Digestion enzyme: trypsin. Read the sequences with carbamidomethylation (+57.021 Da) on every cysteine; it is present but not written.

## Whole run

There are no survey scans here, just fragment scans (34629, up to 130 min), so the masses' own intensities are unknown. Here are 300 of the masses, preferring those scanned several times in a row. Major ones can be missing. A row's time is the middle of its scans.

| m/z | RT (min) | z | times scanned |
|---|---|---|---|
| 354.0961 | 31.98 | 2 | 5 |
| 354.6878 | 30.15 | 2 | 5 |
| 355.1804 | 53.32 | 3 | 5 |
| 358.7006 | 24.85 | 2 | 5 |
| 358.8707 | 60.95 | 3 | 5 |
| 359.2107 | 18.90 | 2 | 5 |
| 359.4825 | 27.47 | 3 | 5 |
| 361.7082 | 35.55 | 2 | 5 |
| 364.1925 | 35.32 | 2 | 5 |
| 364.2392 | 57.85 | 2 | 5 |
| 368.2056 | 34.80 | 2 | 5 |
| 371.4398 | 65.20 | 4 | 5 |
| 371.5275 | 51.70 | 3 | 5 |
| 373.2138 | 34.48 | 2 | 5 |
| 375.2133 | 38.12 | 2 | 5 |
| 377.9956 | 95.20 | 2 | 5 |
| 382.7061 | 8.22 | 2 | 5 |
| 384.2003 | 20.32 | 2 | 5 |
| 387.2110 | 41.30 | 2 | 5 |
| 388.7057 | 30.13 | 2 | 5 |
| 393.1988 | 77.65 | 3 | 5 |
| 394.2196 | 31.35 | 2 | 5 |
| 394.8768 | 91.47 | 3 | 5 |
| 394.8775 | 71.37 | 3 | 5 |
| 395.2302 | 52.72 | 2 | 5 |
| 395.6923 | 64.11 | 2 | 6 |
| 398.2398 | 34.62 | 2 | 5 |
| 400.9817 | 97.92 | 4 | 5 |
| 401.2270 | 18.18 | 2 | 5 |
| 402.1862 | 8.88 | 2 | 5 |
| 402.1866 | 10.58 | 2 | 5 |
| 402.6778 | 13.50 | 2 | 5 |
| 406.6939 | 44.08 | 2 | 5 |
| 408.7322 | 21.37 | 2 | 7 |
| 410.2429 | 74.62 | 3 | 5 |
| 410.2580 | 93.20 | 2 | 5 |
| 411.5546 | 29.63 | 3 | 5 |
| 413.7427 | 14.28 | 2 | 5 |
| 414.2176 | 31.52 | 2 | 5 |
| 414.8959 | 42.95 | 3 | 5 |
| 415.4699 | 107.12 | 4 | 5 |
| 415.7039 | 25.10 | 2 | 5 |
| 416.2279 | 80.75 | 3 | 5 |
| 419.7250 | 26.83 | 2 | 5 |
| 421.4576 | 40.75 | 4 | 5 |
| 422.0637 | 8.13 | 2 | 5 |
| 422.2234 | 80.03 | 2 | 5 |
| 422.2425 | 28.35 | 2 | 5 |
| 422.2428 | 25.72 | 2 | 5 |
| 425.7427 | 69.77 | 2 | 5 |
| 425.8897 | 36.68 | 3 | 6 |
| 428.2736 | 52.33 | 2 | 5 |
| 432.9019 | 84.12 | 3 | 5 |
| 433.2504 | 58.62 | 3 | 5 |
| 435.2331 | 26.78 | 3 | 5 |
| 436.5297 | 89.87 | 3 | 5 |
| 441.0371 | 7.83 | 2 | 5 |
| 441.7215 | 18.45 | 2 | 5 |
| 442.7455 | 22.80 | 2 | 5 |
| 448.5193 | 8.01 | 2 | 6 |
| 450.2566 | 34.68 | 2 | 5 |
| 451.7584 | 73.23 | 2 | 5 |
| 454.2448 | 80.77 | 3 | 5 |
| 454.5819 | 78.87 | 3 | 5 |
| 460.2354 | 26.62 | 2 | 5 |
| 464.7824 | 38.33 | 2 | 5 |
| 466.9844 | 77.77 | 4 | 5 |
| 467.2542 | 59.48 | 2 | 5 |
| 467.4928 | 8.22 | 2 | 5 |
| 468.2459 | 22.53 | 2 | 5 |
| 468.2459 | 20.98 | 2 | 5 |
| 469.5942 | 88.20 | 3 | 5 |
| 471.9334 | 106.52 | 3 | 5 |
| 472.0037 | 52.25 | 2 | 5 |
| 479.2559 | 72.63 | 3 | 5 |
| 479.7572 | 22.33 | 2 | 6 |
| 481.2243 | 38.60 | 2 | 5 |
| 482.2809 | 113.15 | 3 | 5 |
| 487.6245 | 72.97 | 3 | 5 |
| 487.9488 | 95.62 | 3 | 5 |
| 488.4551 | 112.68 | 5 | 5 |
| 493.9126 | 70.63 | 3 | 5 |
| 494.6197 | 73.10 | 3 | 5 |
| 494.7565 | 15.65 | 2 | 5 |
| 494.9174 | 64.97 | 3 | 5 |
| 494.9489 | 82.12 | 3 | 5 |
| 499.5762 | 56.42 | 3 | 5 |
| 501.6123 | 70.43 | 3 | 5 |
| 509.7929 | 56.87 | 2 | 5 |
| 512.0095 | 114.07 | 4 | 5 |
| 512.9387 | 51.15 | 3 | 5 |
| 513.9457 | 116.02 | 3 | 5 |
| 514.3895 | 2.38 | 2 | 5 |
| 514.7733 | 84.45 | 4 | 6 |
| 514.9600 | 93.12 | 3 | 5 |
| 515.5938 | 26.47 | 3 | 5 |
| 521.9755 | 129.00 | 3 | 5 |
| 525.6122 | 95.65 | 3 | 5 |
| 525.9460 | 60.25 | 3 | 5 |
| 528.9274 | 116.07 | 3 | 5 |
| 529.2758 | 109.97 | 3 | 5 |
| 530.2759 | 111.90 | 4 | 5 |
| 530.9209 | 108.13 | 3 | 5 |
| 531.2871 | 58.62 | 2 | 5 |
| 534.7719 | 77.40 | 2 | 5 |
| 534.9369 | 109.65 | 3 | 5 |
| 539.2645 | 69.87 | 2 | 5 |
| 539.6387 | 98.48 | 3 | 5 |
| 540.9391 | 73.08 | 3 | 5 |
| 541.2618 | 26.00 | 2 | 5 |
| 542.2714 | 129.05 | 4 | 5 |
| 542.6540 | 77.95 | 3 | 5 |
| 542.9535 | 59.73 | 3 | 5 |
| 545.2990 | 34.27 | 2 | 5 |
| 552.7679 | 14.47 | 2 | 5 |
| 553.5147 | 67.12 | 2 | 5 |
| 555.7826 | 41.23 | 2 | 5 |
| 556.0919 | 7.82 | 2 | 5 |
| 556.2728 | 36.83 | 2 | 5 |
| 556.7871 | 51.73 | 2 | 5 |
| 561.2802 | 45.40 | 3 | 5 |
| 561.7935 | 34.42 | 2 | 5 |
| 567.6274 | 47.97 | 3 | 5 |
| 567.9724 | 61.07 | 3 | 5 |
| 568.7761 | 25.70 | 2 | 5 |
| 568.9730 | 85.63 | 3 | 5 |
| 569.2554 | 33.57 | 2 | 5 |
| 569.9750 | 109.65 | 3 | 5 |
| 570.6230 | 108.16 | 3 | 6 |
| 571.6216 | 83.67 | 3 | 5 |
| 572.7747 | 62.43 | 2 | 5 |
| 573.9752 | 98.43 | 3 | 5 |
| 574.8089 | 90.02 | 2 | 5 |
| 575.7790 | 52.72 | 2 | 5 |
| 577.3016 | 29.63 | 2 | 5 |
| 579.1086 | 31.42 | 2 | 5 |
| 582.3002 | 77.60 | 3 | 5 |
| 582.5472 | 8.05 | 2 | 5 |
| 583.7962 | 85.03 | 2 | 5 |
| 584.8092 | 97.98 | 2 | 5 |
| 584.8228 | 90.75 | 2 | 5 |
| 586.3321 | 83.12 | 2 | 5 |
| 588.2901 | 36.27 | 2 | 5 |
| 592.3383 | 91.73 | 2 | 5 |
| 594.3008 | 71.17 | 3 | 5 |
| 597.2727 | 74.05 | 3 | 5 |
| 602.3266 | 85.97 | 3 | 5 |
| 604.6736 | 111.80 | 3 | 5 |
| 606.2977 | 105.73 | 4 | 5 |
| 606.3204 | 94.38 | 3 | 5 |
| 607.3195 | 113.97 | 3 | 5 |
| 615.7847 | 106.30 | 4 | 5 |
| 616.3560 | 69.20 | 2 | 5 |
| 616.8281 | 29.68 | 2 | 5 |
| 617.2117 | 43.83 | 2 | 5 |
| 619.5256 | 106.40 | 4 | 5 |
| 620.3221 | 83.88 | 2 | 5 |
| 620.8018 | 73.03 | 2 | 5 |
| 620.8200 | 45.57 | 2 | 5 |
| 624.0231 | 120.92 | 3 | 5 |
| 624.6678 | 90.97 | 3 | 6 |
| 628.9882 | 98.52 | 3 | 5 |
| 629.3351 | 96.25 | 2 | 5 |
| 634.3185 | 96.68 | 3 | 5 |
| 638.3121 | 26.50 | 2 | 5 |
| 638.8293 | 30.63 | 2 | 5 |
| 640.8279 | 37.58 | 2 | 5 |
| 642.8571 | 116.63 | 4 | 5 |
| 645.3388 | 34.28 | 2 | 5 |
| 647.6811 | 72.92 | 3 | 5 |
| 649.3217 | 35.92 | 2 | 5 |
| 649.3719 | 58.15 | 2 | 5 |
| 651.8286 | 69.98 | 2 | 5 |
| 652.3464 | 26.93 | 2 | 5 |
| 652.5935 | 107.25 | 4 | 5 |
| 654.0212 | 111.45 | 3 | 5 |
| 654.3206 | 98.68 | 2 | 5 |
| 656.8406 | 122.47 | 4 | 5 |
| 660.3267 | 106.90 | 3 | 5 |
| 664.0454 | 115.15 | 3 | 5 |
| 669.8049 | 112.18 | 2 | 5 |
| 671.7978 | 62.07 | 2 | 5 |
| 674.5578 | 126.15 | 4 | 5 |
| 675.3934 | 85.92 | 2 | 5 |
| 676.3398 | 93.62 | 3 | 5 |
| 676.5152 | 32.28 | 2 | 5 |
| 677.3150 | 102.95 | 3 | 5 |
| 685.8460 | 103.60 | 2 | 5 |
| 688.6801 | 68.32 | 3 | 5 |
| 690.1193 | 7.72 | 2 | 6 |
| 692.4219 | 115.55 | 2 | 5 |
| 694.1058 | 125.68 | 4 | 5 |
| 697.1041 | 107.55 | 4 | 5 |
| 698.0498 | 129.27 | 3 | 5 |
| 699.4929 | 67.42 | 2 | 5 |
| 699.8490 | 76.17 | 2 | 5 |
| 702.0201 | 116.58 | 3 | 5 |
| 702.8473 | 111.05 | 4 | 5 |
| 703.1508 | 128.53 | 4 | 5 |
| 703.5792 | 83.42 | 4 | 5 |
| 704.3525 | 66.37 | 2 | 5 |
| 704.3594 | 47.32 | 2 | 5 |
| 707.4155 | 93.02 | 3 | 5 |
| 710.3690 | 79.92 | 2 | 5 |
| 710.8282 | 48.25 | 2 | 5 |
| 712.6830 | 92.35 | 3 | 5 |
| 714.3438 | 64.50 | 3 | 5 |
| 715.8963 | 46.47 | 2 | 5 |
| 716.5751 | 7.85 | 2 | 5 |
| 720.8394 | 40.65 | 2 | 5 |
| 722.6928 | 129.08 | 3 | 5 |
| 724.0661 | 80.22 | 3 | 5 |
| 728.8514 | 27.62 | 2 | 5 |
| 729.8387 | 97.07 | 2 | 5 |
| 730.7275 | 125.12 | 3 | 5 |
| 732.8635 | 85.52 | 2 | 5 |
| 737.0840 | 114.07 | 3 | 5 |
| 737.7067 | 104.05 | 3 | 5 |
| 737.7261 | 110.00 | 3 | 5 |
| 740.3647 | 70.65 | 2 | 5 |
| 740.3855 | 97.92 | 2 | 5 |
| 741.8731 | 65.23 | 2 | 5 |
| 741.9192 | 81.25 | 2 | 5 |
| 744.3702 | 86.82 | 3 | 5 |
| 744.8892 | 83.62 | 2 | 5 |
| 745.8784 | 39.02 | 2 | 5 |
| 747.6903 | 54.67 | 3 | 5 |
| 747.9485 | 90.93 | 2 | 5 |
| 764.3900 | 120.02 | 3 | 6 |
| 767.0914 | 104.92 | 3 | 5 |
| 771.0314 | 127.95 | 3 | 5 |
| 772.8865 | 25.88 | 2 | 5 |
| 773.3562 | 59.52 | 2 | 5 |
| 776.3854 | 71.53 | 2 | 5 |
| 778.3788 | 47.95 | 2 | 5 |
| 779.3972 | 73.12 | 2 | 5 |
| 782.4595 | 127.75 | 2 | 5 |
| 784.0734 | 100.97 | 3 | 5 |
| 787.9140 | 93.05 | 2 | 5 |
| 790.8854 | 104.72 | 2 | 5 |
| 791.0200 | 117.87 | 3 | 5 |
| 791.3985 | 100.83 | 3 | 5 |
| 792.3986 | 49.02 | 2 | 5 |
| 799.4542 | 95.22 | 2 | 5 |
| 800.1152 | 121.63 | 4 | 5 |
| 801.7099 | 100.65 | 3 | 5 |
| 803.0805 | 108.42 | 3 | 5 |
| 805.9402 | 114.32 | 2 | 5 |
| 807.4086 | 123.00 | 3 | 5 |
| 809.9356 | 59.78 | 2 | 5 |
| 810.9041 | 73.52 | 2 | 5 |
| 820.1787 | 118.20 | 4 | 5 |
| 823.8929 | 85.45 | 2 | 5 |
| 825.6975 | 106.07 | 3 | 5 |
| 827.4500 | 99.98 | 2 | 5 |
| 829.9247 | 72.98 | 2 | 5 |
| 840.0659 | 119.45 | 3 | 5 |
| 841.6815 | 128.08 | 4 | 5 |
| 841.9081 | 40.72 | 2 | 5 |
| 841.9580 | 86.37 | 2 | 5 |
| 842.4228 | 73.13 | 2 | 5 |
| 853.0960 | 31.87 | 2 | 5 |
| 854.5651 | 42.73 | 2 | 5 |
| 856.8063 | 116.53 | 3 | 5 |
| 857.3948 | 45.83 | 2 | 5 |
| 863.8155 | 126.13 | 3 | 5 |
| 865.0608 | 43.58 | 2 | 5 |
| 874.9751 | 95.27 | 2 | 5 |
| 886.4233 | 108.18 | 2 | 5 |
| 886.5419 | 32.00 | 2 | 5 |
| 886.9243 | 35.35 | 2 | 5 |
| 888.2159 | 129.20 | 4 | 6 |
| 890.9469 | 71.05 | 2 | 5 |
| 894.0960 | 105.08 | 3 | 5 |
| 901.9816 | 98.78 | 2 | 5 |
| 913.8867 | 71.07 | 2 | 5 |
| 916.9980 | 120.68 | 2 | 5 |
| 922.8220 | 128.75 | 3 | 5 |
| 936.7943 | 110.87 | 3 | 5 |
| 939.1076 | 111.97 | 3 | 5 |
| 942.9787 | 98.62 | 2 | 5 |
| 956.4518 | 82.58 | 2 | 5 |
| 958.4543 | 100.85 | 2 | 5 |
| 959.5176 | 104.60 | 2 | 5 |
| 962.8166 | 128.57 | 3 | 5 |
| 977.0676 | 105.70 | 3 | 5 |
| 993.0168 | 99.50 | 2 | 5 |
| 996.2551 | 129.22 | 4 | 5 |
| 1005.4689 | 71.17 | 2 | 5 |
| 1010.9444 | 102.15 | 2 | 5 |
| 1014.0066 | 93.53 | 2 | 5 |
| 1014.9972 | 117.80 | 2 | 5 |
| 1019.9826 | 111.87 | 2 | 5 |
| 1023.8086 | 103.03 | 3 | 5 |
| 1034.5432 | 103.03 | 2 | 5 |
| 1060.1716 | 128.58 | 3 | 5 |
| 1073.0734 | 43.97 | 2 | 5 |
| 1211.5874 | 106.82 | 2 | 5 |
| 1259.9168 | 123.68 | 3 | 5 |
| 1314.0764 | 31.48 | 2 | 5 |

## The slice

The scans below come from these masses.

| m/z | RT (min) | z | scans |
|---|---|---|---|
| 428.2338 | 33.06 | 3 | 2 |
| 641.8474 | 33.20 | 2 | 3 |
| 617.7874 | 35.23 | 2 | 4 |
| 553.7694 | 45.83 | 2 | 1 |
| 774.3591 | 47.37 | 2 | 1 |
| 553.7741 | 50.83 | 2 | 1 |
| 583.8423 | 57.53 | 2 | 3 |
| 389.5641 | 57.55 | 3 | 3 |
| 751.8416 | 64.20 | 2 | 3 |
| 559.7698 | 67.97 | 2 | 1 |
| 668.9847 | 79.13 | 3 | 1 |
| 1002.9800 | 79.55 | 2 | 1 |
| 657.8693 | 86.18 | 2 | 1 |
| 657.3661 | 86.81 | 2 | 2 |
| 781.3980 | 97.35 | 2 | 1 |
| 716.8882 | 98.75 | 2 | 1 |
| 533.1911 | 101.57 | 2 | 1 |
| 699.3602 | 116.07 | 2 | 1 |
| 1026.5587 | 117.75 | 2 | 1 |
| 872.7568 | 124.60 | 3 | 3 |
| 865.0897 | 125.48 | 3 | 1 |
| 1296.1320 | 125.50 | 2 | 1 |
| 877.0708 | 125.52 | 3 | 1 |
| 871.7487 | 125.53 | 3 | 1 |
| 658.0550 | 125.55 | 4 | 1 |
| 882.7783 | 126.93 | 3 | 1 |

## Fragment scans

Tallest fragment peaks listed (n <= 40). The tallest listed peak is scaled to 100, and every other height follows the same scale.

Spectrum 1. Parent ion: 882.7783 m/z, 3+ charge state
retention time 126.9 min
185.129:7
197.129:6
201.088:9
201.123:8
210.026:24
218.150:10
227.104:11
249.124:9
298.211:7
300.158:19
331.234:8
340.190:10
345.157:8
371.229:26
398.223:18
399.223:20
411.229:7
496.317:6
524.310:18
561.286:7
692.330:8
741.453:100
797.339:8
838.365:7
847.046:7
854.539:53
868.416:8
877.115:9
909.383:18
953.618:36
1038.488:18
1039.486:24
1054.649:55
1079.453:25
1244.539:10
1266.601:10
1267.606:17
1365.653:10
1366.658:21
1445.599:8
Rank 1: IFHYMGCSTFSNFTVLPEIALAK
Match confidence: 0.99
Marked peaks: 185.129 = internal IA, 201.123 = y2-NH3, 218.150 = y2, 227.104 = internal PE, 249.124 = internal TF, 331.234 = y3, 340.190 = internal LPE, 371.229 = y7++, 398.223 = b3, 411.229 = internal PEIA, 524.310 = internal PEIAL, 561.286 = b4, 692.330 = b5, 741.453 = y7, 838.365 = b14-H2O++, 854.539 = y8, 877.115 = precursor-NH3+++, 909.383 = b7, 953.618 = y9, 1054.649 = y10, 1079.453 = b9-H2O, 1244.539 = b10, 1445.599 = b12

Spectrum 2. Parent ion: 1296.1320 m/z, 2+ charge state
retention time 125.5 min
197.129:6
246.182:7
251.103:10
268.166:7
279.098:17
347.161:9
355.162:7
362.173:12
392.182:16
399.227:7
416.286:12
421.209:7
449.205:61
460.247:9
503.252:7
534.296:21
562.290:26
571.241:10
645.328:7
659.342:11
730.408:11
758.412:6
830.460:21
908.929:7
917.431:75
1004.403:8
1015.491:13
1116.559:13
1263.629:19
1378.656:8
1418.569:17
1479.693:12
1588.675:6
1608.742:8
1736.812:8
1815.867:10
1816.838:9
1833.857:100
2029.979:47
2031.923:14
Rank 1: DYLGLPVPGAETDFGNDGEIDGIVK
Match confidence: 0.99
Marked peaks: 197.129 = internal PV, 246.182 = y2, 251.103 = a2, 268.166 = internal GLP, 279.098 = b2, 355.162 = internal PGAE, 392.182 = b3, 399.227 = internal IDGI, 416.286 = y4, 421.209 = a4, 449.205 = b4, 534.296 = a5, 562.290 = b5, 571.241 = internal PGAETD, 659.342 = b6, 758.412 = b7, 830.460 = y8, 917.431 = y18++, 1015.491 = y20++, 1116.559 = y11, 1263.629 = y12, 1378.656 = y13, 1479.693 = y14, 1608.742 = y15, 1736.812 = y17, 1816.838 = y18-NH3, 1833.857 = y18, 2029.979 = y20

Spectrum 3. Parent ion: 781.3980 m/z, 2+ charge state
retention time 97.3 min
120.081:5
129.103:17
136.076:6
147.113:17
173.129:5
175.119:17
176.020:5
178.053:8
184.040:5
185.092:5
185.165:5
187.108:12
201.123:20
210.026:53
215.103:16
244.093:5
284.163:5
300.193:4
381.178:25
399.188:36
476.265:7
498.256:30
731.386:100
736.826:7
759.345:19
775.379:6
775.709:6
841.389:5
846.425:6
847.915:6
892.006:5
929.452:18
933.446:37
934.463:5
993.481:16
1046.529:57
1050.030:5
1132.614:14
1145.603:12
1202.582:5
Rank 1: DVTTVISDPSAPGFR
Match confidence: 0.99
Marked peaks: 120.081 = immonium F, 173.129 = internal VT-CO, 175.119 = y1, 185.092 = internal PS, 187.108 = a2, 201.123 = internal VT, 215.103 = b2, 300.193 = internal VIS, 399.188 = b4-H2O, 476.265 = y4, 498.256 = b5-H2O, 731.386 = y7, 846.425 = y8, 933.446 = y9, 1046.529 = y10, 1145.603 = y11

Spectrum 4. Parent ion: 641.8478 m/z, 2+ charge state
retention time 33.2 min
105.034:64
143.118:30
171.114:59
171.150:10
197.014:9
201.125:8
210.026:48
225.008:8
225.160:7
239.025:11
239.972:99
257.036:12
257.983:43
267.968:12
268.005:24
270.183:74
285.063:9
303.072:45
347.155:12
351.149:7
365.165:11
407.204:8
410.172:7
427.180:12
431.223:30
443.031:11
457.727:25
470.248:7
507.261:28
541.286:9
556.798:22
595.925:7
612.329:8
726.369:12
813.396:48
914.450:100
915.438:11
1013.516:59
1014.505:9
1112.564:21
Rank 1: AVVVTSNAAHSAR
Match confidence: 0.99
Marked peaks: 143.118 = a2, 171.114 = b2, 201.125 = internal VT, 270.183 = b3, 407.204 = y8++, 457.727 = y9++, 470.248 = y4, 507.261 = y10++, 541.286 = y5, 556.798 = y11++, 612.329 = y6, 726.369 = y7, 813.396 = y8, 914.450 = y9, 1013.516 = y10

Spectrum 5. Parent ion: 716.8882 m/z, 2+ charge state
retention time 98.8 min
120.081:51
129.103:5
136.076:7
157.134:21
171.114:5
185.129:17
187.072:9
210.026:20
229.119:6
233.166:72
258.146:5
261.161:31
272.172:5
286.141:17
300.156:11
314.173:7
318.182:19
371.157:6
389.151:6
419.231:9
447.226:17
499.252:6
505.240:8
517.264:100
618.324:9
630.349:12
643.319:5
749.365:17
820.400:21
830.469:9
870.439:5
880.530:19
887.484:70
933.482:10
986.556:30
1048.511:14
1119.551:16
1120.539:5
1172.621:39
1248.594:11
Rank 1: FLGEVGLSIPSGEK
Match confidence: 0.99
Marked peaks: 120.081 = immonium F, 129.103 = y1-H2O, 171.114 = internal LG, 187.072 = internal GE, 229.119 = internal EV, 233.166 = a2, 258.146 = y2-H2O, 261.161 = b2, 286.141 = internal GEV, 300.156 = internal LGE, 318.182 = b3, 371.157 = internal PSGE, 419.231 = a4, 447.226 = b4, 499.252 = y5-H2O, 517.264 = y5, 630.349 = y6, 830.469 = y8, 887.484 = y9, 986.556 = y10, 1172.621 = y12

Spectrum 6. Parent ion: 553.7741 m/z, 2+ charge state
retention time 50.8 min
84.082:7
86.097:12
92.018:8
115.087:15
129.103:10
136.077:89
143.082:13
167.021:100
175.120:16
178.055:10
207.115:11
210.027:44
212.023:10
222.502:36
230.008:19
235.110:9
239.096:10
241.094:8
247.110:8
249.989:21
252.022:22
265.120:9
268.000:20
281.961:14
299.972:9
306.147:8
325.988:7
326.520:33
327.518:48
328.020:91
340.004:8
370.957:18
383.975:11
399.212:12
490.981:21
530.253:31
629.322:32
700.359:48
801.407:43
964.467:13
Rank 1: AAYTAVMSHR
Match confidence: 0.99
Marked peaks: 115.087 = a2, 136.077 = immonium Y, 143.082 = b2, 175.120 = y1, 306.147 = b3, 399.212 = y3, 530.253 = y4, 629.322 = y5, 700.359 = y6, 801.407 = y7, 964.467 = y8

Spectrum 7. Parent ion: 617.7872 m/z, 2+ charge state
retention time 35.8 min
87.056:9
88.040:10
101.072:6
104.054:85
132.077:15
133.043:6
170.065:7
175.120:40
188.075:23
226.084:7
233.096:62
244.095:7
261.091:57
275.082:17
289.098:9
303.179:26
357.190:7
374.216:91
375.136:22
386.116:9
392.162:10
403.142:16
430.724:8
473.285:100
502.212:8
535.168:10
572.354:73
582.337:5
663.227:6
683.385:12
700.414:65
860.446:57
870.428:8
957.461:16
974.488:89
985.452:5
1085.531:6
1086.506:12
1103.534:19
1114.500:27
Rank 1: MENCQVVAQR
Match confidence: 0.99
Marked peaks: 87.056 = immonium N, 101.072 = immonium Q, 104.054 = immonium M, 133.043 = immonium C(cam), 175.120 = y1, 226.084 = internal EN-H2O, 233.096 = a2, 244.095 = internal EN, 261.091 = b2, 275.082 = internal NC, 289.098 = internal CQ, 303.179 = y2, 357.190 = y3-NH3, 374.216 = y3, 375.136 = b3, 403.142 = internal NCQ, 430.724 = y7++, 473.285 = y4, 502.212 = internal NCQV, 535.168 = b4, 572.354 = y5, 663.227 = b5, 683.385 = y6-NH3, 700.414 = y6, 860.446 = y7, 957.461 = y8-NH3, 974.488 = y8, 1085.531 = y9-H2O, 1086.506 = y9-NH3, 1103.534 = y9

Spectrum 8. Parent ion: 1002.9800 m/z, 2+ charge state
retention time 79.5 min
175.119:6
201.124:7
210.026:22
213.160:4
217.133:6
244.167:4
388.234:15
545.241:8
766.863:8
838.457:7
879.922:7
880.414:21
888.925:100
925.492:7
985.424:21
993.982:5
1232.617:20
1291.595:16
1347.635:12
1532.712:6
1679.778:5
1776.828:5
Rank 1: EVPFGQDGSYSHEAIVNR
Match confidence: 0.90
Marked peaks: 175.119 = y1, 201.124 = a2, 213.160 = internal IV, 388.234 = y3, 545.241 = internal PFGQD, 766.863 = y14++, 838.457 = y7, 879.922 = y16-H2O++, 880.414 = y16-NH3++, 888.925 = y16++, 925.492 = y8, 993.982 = precursor-H2O++, 1232.617 = y11, 1347.635 = y12, 1532.712 = y14, 1679.778 = y15, 1776.828 = y16

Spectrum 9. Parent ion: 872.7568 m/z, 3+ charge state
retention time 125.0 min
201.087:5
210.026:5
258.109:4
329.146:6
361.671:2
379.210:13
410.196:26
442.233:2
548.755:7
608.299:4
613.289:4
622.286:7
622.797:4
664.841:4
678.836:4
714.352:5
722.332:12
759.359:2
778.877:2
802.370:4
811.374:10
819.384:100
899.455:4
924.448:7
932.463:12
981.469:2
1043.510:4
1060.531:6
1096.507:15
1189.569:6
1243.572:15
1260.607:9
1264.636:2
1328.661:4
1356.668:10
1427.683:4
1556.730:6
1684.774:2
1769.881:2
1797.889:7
Rank 1: ERNPDAQLGDFIAEQLPPMDFGR
Match confidence: 0.99
Marked peaks: 201.087 = internal AE, 258.109 = internal EQ, 329.146 = internal AEQ, 361.671 = y6++, 379.210 = y3, 410.196 = y7++, 442.233 = internal IAEQ, 548.755 = b10++, 613.289 = b11-H2O++, 622.286 = b11++, 678.836 = b12++, 714.352 = b13++, 722.332 = y6, 778.877 = b14++, 802.370 = y7-NH3, 811.374 = b7, 819.384 = y7, 899.455 = b16++, 924.448 = b8, 932.463 = y8, 981.469 = b9, 1043.510 = y9-NH3, 1060.531 = y9, 1096.507 = b10, 1189.569 = y10, 1243.572 = b11, 1260.607 = y11, 1328.661 = a12, 1356.668 = b12, 1427.683 = b13, 1556.730 = b14, 1684.774 = b15, 1769.881 = a16, 1797.889 = b16

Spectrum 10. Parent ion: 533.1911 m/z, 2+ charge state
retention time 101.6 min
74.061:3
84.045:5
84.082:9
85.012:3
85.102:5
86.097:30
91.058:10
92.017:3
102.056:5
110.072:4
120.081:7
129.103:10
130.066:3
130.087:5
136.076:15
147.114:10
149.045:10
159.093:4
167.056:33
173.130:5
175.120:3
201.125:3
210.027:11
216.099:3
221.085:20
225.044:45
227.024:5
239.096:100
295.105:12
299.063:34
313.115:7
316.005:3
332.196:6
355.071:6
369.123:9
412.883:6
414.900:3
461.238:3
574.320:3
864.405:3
Rank 1: none found

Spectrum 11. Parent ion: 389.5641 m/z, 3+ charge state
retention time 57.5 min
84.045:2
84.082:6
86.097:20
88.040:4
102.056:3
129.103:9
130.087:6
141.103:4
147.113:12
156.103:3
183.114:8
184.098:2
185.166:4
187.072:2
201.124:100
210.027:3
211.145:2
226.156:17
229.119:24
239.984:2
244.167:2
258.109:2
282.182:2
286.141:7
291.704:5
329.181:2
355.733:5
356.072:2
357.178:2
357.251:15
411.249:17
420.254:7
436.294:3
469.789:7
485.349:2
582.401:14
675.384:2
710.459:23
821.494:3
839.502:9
Rank 1: DLVEGAPKPIK
Match confidence: 0.98
Marked peaks: 84.045 = immonium E-H2O, 84.082 = immonium K-NH3, 86.097 = immonium L/I, 88.040 = a1, 102.056 = immonium E, 129.103 = y1-H2O, 130.087 = y1-NH3, 147.113 = y1, 187.072 = internal EG, 201.124 = a2, 211.145 = internal PI, 226.156 = internal PK, 229.119 = b2, 258.109 = internal EGA, 286.141 = internal VEG, 291.704 = y5++, 355.733 = y7++, 357.178 = internal VEGA, 357.251 = y3, 411.249 = y8-H2O++, 420.254 = y8++, 436.294 = internal PKPI, 469.789 = y9++, 485.349 = y4, 582.401 = y5, 710.459 = y7, 821.494 = y8-H2O, 839.502 = y8

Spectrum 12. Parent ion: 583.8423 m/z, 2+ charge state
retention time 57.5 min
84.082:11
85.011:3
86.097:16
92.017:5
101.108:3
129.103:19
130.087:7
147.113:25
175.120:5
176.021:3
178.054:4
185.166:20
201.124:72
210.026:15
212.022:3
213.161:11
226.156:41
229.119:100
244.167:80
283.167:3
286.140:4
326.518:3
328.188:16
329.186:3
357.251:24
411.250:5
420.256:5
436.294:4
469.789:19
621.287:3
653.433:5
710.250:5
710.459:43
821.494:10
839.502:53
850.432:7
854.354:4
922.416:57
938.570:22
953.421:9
The same neutral mass as scan 11, at another charge and at about the same time. Recurring here: scan 11's b2, y1, y3, y7, y8, y8++ and y9++.
Rank 1: DLVEGAPKPIK
Match confidence: 0.98
Marked peaks: 84.082 = immonium K-NH3, 86.097 = immonium L/I, 101.108 = immonium K, 129.103 = y1-H2O, 130.087 = y1-NH3, 147.113 = y1, 185.166 = internal LV-CO, 201.124 = a2, 213.161 = internal LV, 226.156 = internal PK, 229.119 = b2, 286.140 = internal VEG, 328.188 = b3, 357.251 = y3, 411.250 = y8-H2O++, 420.256 = y8++, 436.294 = internal PKPI, 469.789 = y9++, 653.433 = y6, 710.459 = y7, 821.494 = y8-H2O, 839.502 = y8, 938.570 = y9

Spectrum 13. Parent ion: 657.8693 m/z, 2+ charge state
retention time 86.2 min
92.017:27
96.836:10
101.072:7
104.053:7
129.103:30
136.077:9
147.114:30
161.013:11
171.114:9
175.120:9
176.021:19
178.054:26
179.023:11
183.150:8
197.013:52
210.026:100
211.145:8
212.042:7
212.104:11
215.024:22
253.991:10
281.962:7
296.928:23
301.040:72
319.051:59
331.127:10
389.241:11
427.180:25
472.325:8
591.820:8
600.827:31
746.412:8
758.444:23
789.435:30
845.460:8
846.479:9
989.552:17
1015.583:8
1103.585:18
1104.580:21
Rank 1: LPNSITEAVLEK with an M+1 precursor
Match confidence: 0.95
Marked peaks: 129.103 = y1-H2O, 147.114 = y1, 183.150 = a2, 211.145 = b2, 389.241 = y3, 591.820 = y11-H2O++, 600.827 = y11++, 789.435 = y7, 989.552 = y9, 1103.585 = y10, 1104.580 = y10 isotope

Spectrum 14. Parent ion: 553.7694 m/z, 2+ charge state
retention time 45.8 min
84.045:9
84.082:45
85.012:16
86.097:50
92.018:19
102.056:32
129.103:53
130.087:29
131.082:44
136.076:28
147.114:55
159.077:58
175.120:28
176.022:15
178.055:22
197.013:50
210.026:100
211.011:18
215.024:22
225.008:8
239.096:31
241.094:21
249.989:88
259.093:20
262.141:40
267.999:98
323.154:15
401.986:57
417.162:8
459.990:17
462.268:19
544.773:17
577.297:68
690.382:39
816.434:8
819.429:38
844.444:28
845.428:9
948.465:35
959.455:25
Rank 1: SAEEIDTSVR
Match confidence: 0.99
Marked peaks: 84.045 = immonium E-H2O, 86.097 = immonium L/I, 102.056 = immonium E, 131.082 = a2, 159.077 = b2, 175.120 = y1, 417.162 = b4, 462.268 = y4, 544.773 = precursor-H2O++, 577.297 = y5, 690.382 = y6, 819.429 = y7, 948.465 = y8

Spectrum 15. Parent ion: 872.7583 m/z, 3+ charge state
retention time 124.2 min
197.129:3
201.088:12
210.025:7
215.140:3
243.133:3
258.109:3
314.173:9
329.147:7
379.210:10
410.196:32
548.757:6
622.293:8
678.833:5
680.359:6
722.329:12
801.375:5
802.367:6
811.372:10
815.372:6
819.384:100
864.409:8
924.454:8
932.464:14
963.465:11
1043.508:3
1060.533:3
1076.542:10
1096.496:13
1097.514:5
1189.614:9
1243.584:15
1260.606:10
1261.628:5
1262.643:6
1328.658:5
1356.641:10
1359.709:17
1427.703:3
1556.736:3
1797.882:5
Same precursor as scan 9. Recurring here: scan 9's b16, y3, y6, y7, y7++, y8, y9 and y11.
Rank 1: ERNPDAQLGDFIAEQLPPMDFGR
Match confidence: 0.99
Marked peaks: 201.088 = internal AE, 258.109 = internal EQ, 314.173 = internal IAE, 329.147 = internal AEQ, 379.210 = y3, 410.196 = y7++, 548.757 = b10++, 622.293 = b11++, 678.833 = b12++, 722.329 = y6, 801.375 = y7-H2O, 802.367 = y7-NH3, 811.372 = b7, 819.384 = y7, 924.454 = b8, 932.464 = y8, 963.465 = b9-H2O, 1043.508 = y9-NH3, 1060.533 = y9, 1096.496 = b10, 1243.584 = b11, 1260.606 = y11, 1328.658 = a12, 1356.641 = b12, 1427.703 = b13, 1556.736 = b14, 1797.882 = b16

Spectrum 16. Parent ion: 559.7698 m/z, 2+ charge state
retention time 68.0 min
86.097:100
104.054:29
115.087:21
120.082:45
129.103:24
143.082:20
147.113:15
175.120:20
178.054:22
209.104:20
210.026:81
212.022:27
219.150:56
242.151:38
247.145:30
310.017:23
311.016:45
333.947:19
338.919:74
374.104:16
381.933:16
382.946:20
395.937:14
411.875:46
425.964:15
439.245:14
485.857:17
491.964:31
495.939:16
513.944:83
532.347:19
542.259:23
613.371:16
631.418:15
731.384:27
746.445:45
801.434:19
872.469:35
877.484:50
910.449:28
Rank 1: AADEGAEIWR with an M+1 precursor
Match confidence: 0.40
Marked peaks: 86.097 = immonium L/I, 115.087 = a2, 143.082 = b2, 175.120 = y1, 731.384 = y6

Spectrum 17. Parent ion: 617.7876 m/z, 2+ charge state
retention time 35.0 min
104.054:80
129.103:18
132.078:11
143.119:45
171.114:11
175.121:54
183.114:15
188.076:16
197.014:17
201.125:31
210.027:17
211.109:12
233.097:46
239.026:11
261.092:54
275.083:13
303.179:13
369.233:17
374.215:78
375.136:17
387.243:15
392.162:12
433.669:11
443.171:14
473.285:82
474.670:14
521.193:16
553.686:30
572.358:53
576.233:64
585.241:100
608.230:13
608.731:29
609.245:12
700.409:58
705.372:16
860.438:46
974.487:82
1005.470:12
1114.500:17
Same precursor as scan 7. Recurring here: that scan's y1, y2, y3, y4, y5, y6, y7 and y8.
Rank 1: MENCQVVAQR
Match confidence: 0.99
Marked peaks: 104.054 = immonium M, 143.119 = internal VA-CO, 171.114 = internal VA, 175.121 = y1, 233.097 = a2, 261.092 = b2, 275.083 = internal NC, 303.179 = y2, 374.215 = y3, 375.136 = b3, 473.285 = y4, 572.358 = y5, 700.409 = y6, 860.438 = y7, 974.487 = y8

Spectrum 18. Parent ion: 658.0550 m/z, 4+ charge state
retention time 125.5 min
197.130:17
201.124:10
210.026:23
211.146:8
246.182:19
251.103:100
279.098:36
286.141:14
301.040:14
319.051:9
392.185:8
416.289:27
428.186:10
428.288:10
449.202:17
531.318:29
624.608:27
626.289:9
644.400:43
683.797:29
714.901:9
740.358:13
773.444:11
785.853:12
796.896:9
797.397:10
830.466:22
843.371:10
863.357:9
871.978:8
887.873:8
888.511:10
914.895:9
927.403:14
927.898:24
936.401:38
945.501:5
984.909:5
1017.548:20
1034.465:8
Relative to scan 2, the neutral mass is about 37.94 Da heavier. Shared peaks include scan 2's b2, b3, b4, y2, y4 and y8. Moved by the same mass, divided by the ion's charge: that scan's y18++ to 936.401, y20++ to 1034.465.
Rank 1: DYLGLPVPGAETDFGNDGEIDGIVK, carrying a calcium ion in place of two protons (+37.947 Da) at an undetermined site
Match confidence: 0.90
Marked peaks: 197.130 = internal PV, 211.146 = internal LP, 246.182 = y2, 251.103 = a2, 279.098 = b2, 286.141 = internal IDG, 392.185 = b3, 416.289 = y4, 449.202 = b4, 531.318 = y5, 644.400 = y6, 740.358 = y14++, 773.444 = y7, 830.466 = y8, 887.873 = y17++, 927.403 = y18-H2O++, 927.898 = y18-NH3++, 936.401 = y18++, 945.501 = y9, 1034.465 = y20++

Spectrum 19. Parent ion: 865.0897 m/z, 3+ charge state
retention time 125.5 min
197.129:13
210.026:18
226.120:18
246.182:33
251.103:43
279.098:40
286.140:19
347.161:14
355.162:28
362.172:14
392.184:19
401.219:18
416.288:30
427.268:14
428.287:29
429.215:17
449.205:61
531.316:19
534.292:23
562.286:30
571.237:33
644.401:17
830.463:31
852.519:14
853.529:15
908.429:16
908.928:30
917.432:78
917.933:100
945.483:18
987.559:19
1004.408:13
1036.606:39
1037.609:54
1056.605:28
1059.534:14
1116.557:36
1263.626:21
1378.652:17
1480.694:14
Rank 1: DYLGLPVPGAETDFGNDGEIDGIVK with an M+2 precursor
Match confidence: 0.99
Marked peaks: 197.129 = internal PV, 226.120 = internal PGA, 246.182 = y2, 251.103 = a2, 279.098 = b2, 286.140 = internal IDG, 355.162 = internal PGAE, 392.184 = b3, 416.288 = y4, 449.205 = b4, 531.316 = y5, 534.292 = a5, 562.286 = b5, 571.237 = internal PGAETD, 644.401 = y6, 830.463 = y8, 908.429 = y18-H2O++, 908.928 = y18-H2O++ isotope, 917.432 = y18++, 917.933 = y18++ isotope, 945.483 = y9, 1059.534 = y10, 1116.557 = y11, 1263.626 = y12, 1378.652 = y13

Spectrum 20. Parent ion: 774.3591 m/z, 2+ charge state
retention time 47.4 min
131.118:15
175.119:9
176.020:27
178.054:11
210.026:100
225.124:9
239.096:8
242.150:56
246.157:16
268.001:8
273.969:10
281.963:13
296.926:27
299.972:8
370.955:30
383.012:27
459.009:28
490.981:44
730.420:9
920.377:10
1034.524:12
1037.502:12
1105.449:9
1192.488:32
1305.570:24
Rank 1: LQLSGQTDNNDDAR with an M+1 precursor
Match confidence: 0.90
Marked peaks: 175.119 = y1, 225.124 = b2-NH3, 242.150 = b2, 246.157 = y2, 920.377 = y8, 1105.449 = y10, 1192.488 = y11, 1305.570 = y12

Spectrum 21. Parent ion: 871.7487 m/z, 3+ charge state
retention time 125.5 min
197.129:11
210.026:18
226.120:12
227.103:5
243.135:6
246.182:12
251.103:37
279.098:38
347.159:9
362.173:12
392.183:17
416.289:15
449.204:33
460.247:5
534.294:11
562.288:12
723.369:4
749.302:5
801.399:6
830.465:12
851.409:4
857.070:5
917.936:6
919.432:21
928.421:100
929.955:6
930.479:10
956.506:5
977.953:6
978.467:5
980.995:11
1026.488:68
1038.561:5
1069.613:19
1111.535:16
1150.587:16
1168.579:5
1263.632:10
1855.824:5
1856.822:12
Rank 1: DYLGLPVPGAETDFGNDGEIDGIVK with a sodium ion in place of a proton (+21.982 Da); the site is not settled
Match confidence: 0.40
Marked peaks: 197.129 = internal PV, 226.120 = internal PGA, 243.135 = internal EI, 246.182 = y2, 251.103 = a2, 279.098 = b2, 392.183 = b3, 416.289 = y4, 449.204 = b4, 534.294 = a5, 562.288 = b5, 830.465 = y8, 928.421 = y18++, 977.953 = y19++, 1026.488 = y20++, 1111.535 = y22++, 1263.632 = y12, 1855.824 = y18

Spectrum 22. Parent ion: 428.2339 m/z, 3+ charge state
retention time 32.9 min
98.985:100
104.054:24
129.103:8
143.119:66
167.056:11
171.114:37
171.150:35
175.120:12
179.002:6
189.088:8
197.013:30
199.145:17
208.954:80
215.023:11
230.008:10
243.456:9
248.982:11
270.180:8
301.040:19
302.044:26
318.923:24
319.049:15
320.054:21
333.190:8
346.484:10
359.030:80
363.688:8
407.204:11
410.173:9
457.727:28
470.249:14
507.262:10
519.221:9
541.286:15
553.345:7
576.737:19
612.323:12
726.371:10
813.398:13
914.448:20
Same neutral mass as scan 4, at another charge and at about the same time. Recurring here: scan 4's y5, y6, y7, y8, y8++, y9, y9++ and y10++.
Rank 1: AVVVTSNAAHSAR
Match confidence: 0.99
Marked peaks: 143.119 = a2, 171.114 = b2, 175.120 = y1, 270.180 = b3, 333.190 = y3, 363.688 = y7++, 407.204 = y8++, 457.727 = y9++, 470.249 = y4, 507.262 = y10++, 541.286 = y5, 612.323 = y6, 726.371 = y7, 813.398 = y8, 914.448 = y9

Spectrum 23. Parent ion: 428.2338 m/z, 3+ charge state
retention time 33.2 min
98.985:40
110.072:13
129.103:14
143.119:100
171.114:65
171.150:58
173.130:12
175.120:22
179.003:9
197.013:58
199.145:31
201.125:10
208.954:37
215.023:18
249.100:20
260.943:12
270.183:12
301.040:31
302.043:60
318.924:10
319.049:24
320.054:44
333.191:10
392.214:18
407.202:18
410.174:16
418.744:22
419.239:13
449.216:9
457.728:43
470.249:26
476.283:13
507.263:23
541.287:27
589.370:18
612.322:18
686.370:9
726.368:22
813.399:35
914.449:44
Same precursor as scan 22 and at about the same time. The peaks in common include scan 22's y5, y6, y7, y8, y8++, y9, y9++ and y10++.
Rank 1: AVVVTSNAAHSAR
Match confidence: 0.99
Marked peaks: 110.072 = immonium H, 143.119 = a2, 171.114 = b2, 171.150 = internal VV-CO, 173.130 = internal VT-CO, 175.120 = y1, 199.145 = internal VV, 201.125 = internal VT, 270.183 = b3, 333.191 = y3, 407.202 = y8++, 449.216 = y9-NH3++, 457.728 = y9++, 470.249 = y4, 507.263 = y10++, 541.287 = y5, 612.322 = y6, 726.368 = y7, 813.399 = y8, 914.449 = y9

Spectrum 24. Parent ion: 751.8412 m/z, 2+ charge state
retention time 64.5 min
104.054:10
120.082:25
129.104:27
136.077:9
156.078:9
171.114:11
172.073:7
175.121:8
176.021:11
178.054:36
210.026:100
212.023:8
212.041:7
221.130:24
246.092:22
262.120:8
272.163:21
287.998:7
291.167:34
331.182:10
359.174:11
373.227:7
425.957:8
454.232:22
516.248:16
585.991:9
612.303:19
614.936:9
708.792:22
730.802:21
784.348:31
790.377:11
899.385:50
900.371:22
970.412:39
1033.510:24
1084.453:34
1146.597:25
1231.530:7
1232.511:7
Rank 1: IGTFNADGDSAYSGK
Match confidence: 0.99
Marked peaks: 120.082 = immonium F, 129.104 = y1-H2O, 136.077 = immonium Y, 171.114 = b2, 262.120 = internal FN, 272.163 = b3, 291.167 = y3, 454.232 = y4, 516.248 = b5-NH3, 612.303 = y6, 784.348 = y8, 899.385 = y9, 970.412 = y10, 1084.453 = y11, 1231.530 = y12

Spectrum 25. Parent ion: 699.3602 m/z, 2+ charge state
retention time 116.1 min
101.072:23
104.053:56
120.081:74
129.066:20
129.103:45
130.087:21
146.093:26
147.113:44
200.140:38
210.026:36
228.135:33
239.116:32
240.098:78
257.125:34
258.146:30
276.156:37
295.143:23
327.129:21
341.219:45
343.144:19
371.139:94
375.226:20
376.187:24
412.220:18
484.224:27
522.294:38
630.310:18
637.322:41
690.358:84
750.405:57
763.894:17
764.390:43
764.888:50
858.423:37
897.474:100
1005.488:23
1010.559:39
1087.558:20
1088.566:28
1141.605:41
Rank 1: QQMLFIDFVEK
Match confidence: 0.75
Could also be: QQMLFLDFVEK (confidence 0.20)
Marked peaks (best match): 101.072 = a1, 104.053 = immonium M, 120.081 = immonium F, 129.103 = y1-H2O, 130.087 = y1-NH3, 147.113 = y1, 239.116 = b2-H2O, 240.098 = b2-NH3, 257.125 = b2, 258.146 = y2-H2O, 276.156 = y2, 371.139 = b3-NH3, 375.226 = y3, 376.187 = internal FID, 484.224 = b4-NH3, 522.294 = y4, 630.310 = b5-H2O, 637.322 = y5, 690.358 = precursor-H2O++, 750.405 = y6, 858.423 = b7-H2O, 897.474 = y7, 1005.488 = b8-H2O, 1010.559 = y8, 1141.605 = y9

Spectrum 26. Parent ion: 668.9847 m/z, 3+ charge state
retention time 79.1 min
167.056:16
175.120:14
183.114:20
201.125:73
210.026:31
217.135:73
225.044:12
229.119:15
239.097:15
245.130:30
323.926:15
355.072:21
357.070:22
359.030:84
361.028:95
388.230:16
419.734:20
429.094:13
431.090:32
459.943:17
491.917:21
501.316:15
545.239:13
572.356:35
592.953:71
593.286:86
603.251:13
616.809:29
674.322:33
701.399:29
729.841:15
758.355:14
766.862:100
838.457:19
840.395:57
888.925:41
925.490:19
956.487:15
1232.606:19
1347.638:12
The same neutral mass as scan 8, in a different charge state and at about the same time. Recurring here: that scan's y1, y3, y7, y8, y11, y12, y14++ and y16++.
Rank 1: EVPFGQDGSYSHEAIVNR
Match confidence: 0.99
Marked peaks: 175.120 = y1, 201.125 = a2, 217.135 = internal PF-CO, 229.119 = b2, 245.130 = internal PF, 388.230 = y3, 419.734 = y7++, 501.316 = y4, 545.239 = internal PFGQD, 572.356 = y5, 592.953 = y16+++, 593.286 = y16+++ isotope, 616.809 = y11++, 674.322 = y12++, 701.399 = y6, 729.841 = y13-NH3++, 758.355 = y14-NH3++, 766.862 = y14++, 838.457 = y7, 840.395 = y15++, 888.925 = y16++, 925.490 = y8, 1232.606 = y11, 1347.638 = y12

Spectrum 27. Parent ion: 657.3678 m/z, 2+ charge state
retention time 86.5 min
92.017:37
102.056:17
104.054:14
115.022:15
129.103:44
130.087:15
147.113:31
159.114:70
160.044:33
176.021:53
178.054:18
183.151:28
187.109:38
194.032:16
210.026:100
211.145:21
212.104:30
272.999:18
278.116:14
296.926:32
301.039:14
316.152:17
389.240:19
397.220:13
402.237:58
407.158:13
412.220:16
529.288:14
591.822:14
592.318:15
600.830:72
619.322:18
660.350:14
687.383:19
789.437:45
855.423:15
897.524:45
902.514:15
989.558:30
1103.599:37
Rank 1: LPNSITEAVLEK
Match confidence: 0.70
Could also be: IPNSITEAVLEK (confidence 0.30)
Marked peaks (best match): 102.056 = immonium E, 129.103 = y1-H2O, 130.087 = y1-NH3, 147.113 = y1, 183.151 = a2, 211.145 = b2, 389.240 = y3, 412.220 = b4, 591.822 = y11-H2O++, 592.318 = y11-NH3++, 600.830 = y11++, 789.437 = y7, 902.514 = y8, 989.558 = y9, 1103.599 = y10

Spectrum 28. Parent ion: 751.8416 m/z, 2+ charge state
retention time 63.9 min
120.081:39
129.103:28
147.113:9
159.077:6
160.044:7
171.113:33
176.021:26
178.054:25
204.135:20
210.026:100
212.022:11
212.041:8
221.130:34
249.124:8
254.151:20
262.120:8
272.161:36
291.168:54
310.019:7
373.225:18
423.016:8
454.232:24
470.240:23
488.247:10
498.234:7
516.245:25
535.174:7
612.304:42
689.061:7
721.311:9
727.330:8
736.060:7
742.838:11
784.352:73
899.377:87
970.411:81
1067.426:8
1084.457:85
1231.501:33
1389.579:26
Same precursor as scan 24. The peaks in common include that scan's b3, y3, y4, y6, y8, y9, y10 and y11.
Rank 1: IGTFNADGDSAYSGK
Match confidence: 0.99
Marked peaks: 120.081 = immonium F, 129.103 = y1-H2O, 147.113 = y1, 159.077 = internal GT, 171.113 = b2, 204.135 = y2, 221.130 = internal TF-CO, 249.124 = internal TF, 254.151 = b3-H2O, 262.120 = internal FN, 272.161 = b3, 291.168 = y3, 454.232 = y4, 516.245 = b5-NH3, 612.304 = y6, 727.330 = y7, 742.838 = precursor-H2O++, 784.352 = y8, 899.377 = y9, 970.411 = y10, 1067.426 = y11-NH3, 1084.457 = y11, 1389.579 = y14

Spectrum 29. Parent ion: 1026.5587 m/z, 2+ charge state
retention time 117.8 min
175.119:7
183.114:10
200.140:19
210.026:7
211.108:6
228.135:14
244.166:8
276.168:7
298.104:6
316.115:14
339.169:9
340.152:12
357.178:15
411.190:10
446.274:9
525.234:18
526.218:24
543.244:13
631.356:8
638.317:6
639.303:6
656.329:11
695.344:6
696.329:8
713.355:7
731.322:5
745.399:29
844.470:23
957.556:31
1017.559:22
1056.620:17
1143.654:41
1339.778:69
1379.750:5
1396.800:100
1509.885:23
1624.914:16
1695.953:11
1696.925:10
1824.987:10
Rank 1: QVEADLGPVSVLVNNAGITR
Match confidence: 0.99
Marked peaks: 175.119 = y1, 200.140 = a2, 211.108 = b2-NH3, 228.135 = b2, 276.168 = y2, 298.104 = internal EAD-H2O, 316.115 = internal EAD, 339.169 = b3-H2O, 340.152 = b3-NH3, 357.178 = b3, 411.190 = b4-NH3, 446.274 = y4, 525.234 = b5-H2O, 526.218 = b5-NH3, 543.244 = b5, 631.356 = y6, 638.317 = b6-H2O, 639.303 = b6-NH3, 656.329 = b6, 695.344 = b7-H2O, 696.329 = b7-NH3, 713.355 = b7, 745.399 = y7, 844.470 = y8, 957.556 = y9, 1017.559 = precursor-H2O++, 1056.620 = y10, 1143.654 = y11, 1339.778 = y13, 1396.800 = y14, 1509.885 = y15, 1624.914 = y16, 1695.953 = y17, 1824.987 = y18

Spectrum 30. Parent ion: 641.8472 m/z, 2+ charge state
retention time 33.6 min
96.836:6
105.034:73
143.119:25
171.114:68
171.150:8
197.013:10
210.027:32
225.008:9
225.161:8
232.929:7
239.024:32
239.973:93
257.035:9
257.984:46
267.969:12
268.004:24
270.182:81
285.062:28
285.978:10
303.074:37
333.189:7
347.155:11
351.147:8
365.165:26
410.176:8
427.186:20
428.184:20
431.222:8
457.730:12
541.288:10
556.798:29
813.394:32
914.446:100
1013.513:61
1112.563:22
The same neutral mass as scan 22, at another charge. The peaks in common include scan 22's b2, b3, y3, y5, y8, y9 and y9++.
Rank 1: AVVVTSNAAHSAR
Match confidence: 0.99
Marked peaks: 143.119 = a2, 171.114 = b2, 270.182 = b3, 333.189 = y3, 457.730 = y9++, 541.288 = y5, 556.798 = y11++, 813.394 = y8, 914.446 = y9, 1013.513 = y10, 1112.563 = y11

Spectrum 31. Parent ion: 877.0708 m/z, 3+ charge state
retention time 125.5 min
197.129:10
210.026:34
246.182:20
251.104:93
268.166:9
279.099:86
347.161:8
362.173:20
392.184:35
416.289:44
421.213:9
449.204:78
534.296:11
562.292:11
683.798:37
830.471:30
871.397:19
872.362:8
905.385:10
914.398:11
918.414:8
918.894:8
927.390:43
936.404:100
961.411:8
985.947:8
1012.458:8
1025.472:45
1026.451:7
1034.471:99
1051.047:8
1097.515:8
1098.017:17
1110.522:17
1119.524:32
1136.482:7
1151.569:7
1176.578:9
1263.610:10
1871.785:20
Rank 1: DYLGLPVPGAETDFGNDGEIDGIVK plus a calcium ion in place of two protons (+37.947 Da), site not determined
Match confidence: 0.40
Marked peaks: 197.129 = internal PV, 246.182 = y2, 251.104 = a2, 268.166 = internal GLP, 279.099 = b2, 392.184 = b3, 416.289 = y4, 421.213 = a4, 449.204 = b4, 534.296 = a5, 562.292 = b5, 830.471 = y8, 871.397 = precursor-NH3+++, 927.390 = y18-H2O++, 936.404 = y18++, 985.947 = y19++, 1025.472 = y20-H2O++, 1034.471 = y20++, 1110.522 = y22-H2O++, 1119.524 = y22++, 1263.610 = y12, 1871.785 = y18

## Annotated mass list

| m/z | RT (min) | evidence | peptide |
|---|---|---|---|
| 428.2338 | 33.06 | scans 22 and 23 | AVVVTSNAAHSAR |
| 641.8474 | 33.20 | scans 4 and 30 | AVVVTSNAAHSAR |
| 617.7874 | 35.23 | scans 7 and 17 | MENCQVVAQR |
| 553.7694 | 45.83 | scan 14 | SAEEIDTSVR |
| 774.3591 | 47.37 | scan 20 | LQLSGQTDNNDDAR with an M+1 precursor |
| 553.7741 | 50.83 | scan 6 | AAYTAVMSHR |
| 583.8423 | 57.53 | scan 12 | DLVEGAPKPIK |
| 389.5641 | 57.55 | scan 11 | DLVEGAPKPIK |
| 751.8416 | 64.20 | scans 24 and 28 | IGTFNADGDSAYSGK |
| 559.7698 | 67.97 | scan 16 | AADEGAEIWR with an M+1 precursor (only a guess) |
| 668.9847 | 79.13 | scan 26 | EVPFGQDGSYSHEAIVNR |
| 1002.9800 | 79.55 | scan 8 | EVPFGQDGSYSHEAIVNR |
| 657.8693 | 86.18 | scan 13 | LPNSITEAVLEK with an M+1 precursor |
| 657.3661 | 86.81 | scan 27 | LPNSITEAVLEK (I or L uncertain) |
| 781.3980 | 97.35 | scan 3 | DVTTVISDPSAPGFR |
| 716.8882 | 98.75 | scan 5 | FLGEVGLSIPSGEK |
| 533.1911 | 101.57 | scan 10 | unassigned |
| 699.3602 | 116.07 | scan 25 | QQMLFIDFVEK (I or L uncertain) |
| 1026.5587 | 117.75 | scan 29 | QVEADLGPVSVLVNNAGITR |
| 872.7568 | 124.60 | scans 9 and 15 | ERNPDAQLGDFIAEQLPPMDFGR |
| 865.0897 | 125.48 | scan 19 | DYLGLPVPGAETDFGNDGEIDGIVK with an M+2 precursor |
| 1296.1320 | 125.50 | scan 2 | DYLGLPVPGAETDFGNDGEIDGIVK |
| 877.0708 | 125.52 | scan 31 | DYLGLPVPGAETDFGNDGEIDGIVK + a calcium ion in place of two protons (+37.947 Da) (site open) (only a guess) |
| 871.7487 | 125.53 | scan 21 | DYLGLPVPGAETDFGNDGEIDGIVK plus a sodium ion in place of a proton (+21.982 Da), site not determined (only a guess) |
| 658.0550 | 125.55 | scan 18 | DYLGLPVPGAETDFGNDGEIDGIVK, carrying a calcium ion in place of two protons (+37.947 Da) at an undetermined site |
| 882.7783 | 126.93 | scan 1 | IFHYMGCSTFSNFTVLPEIALAK |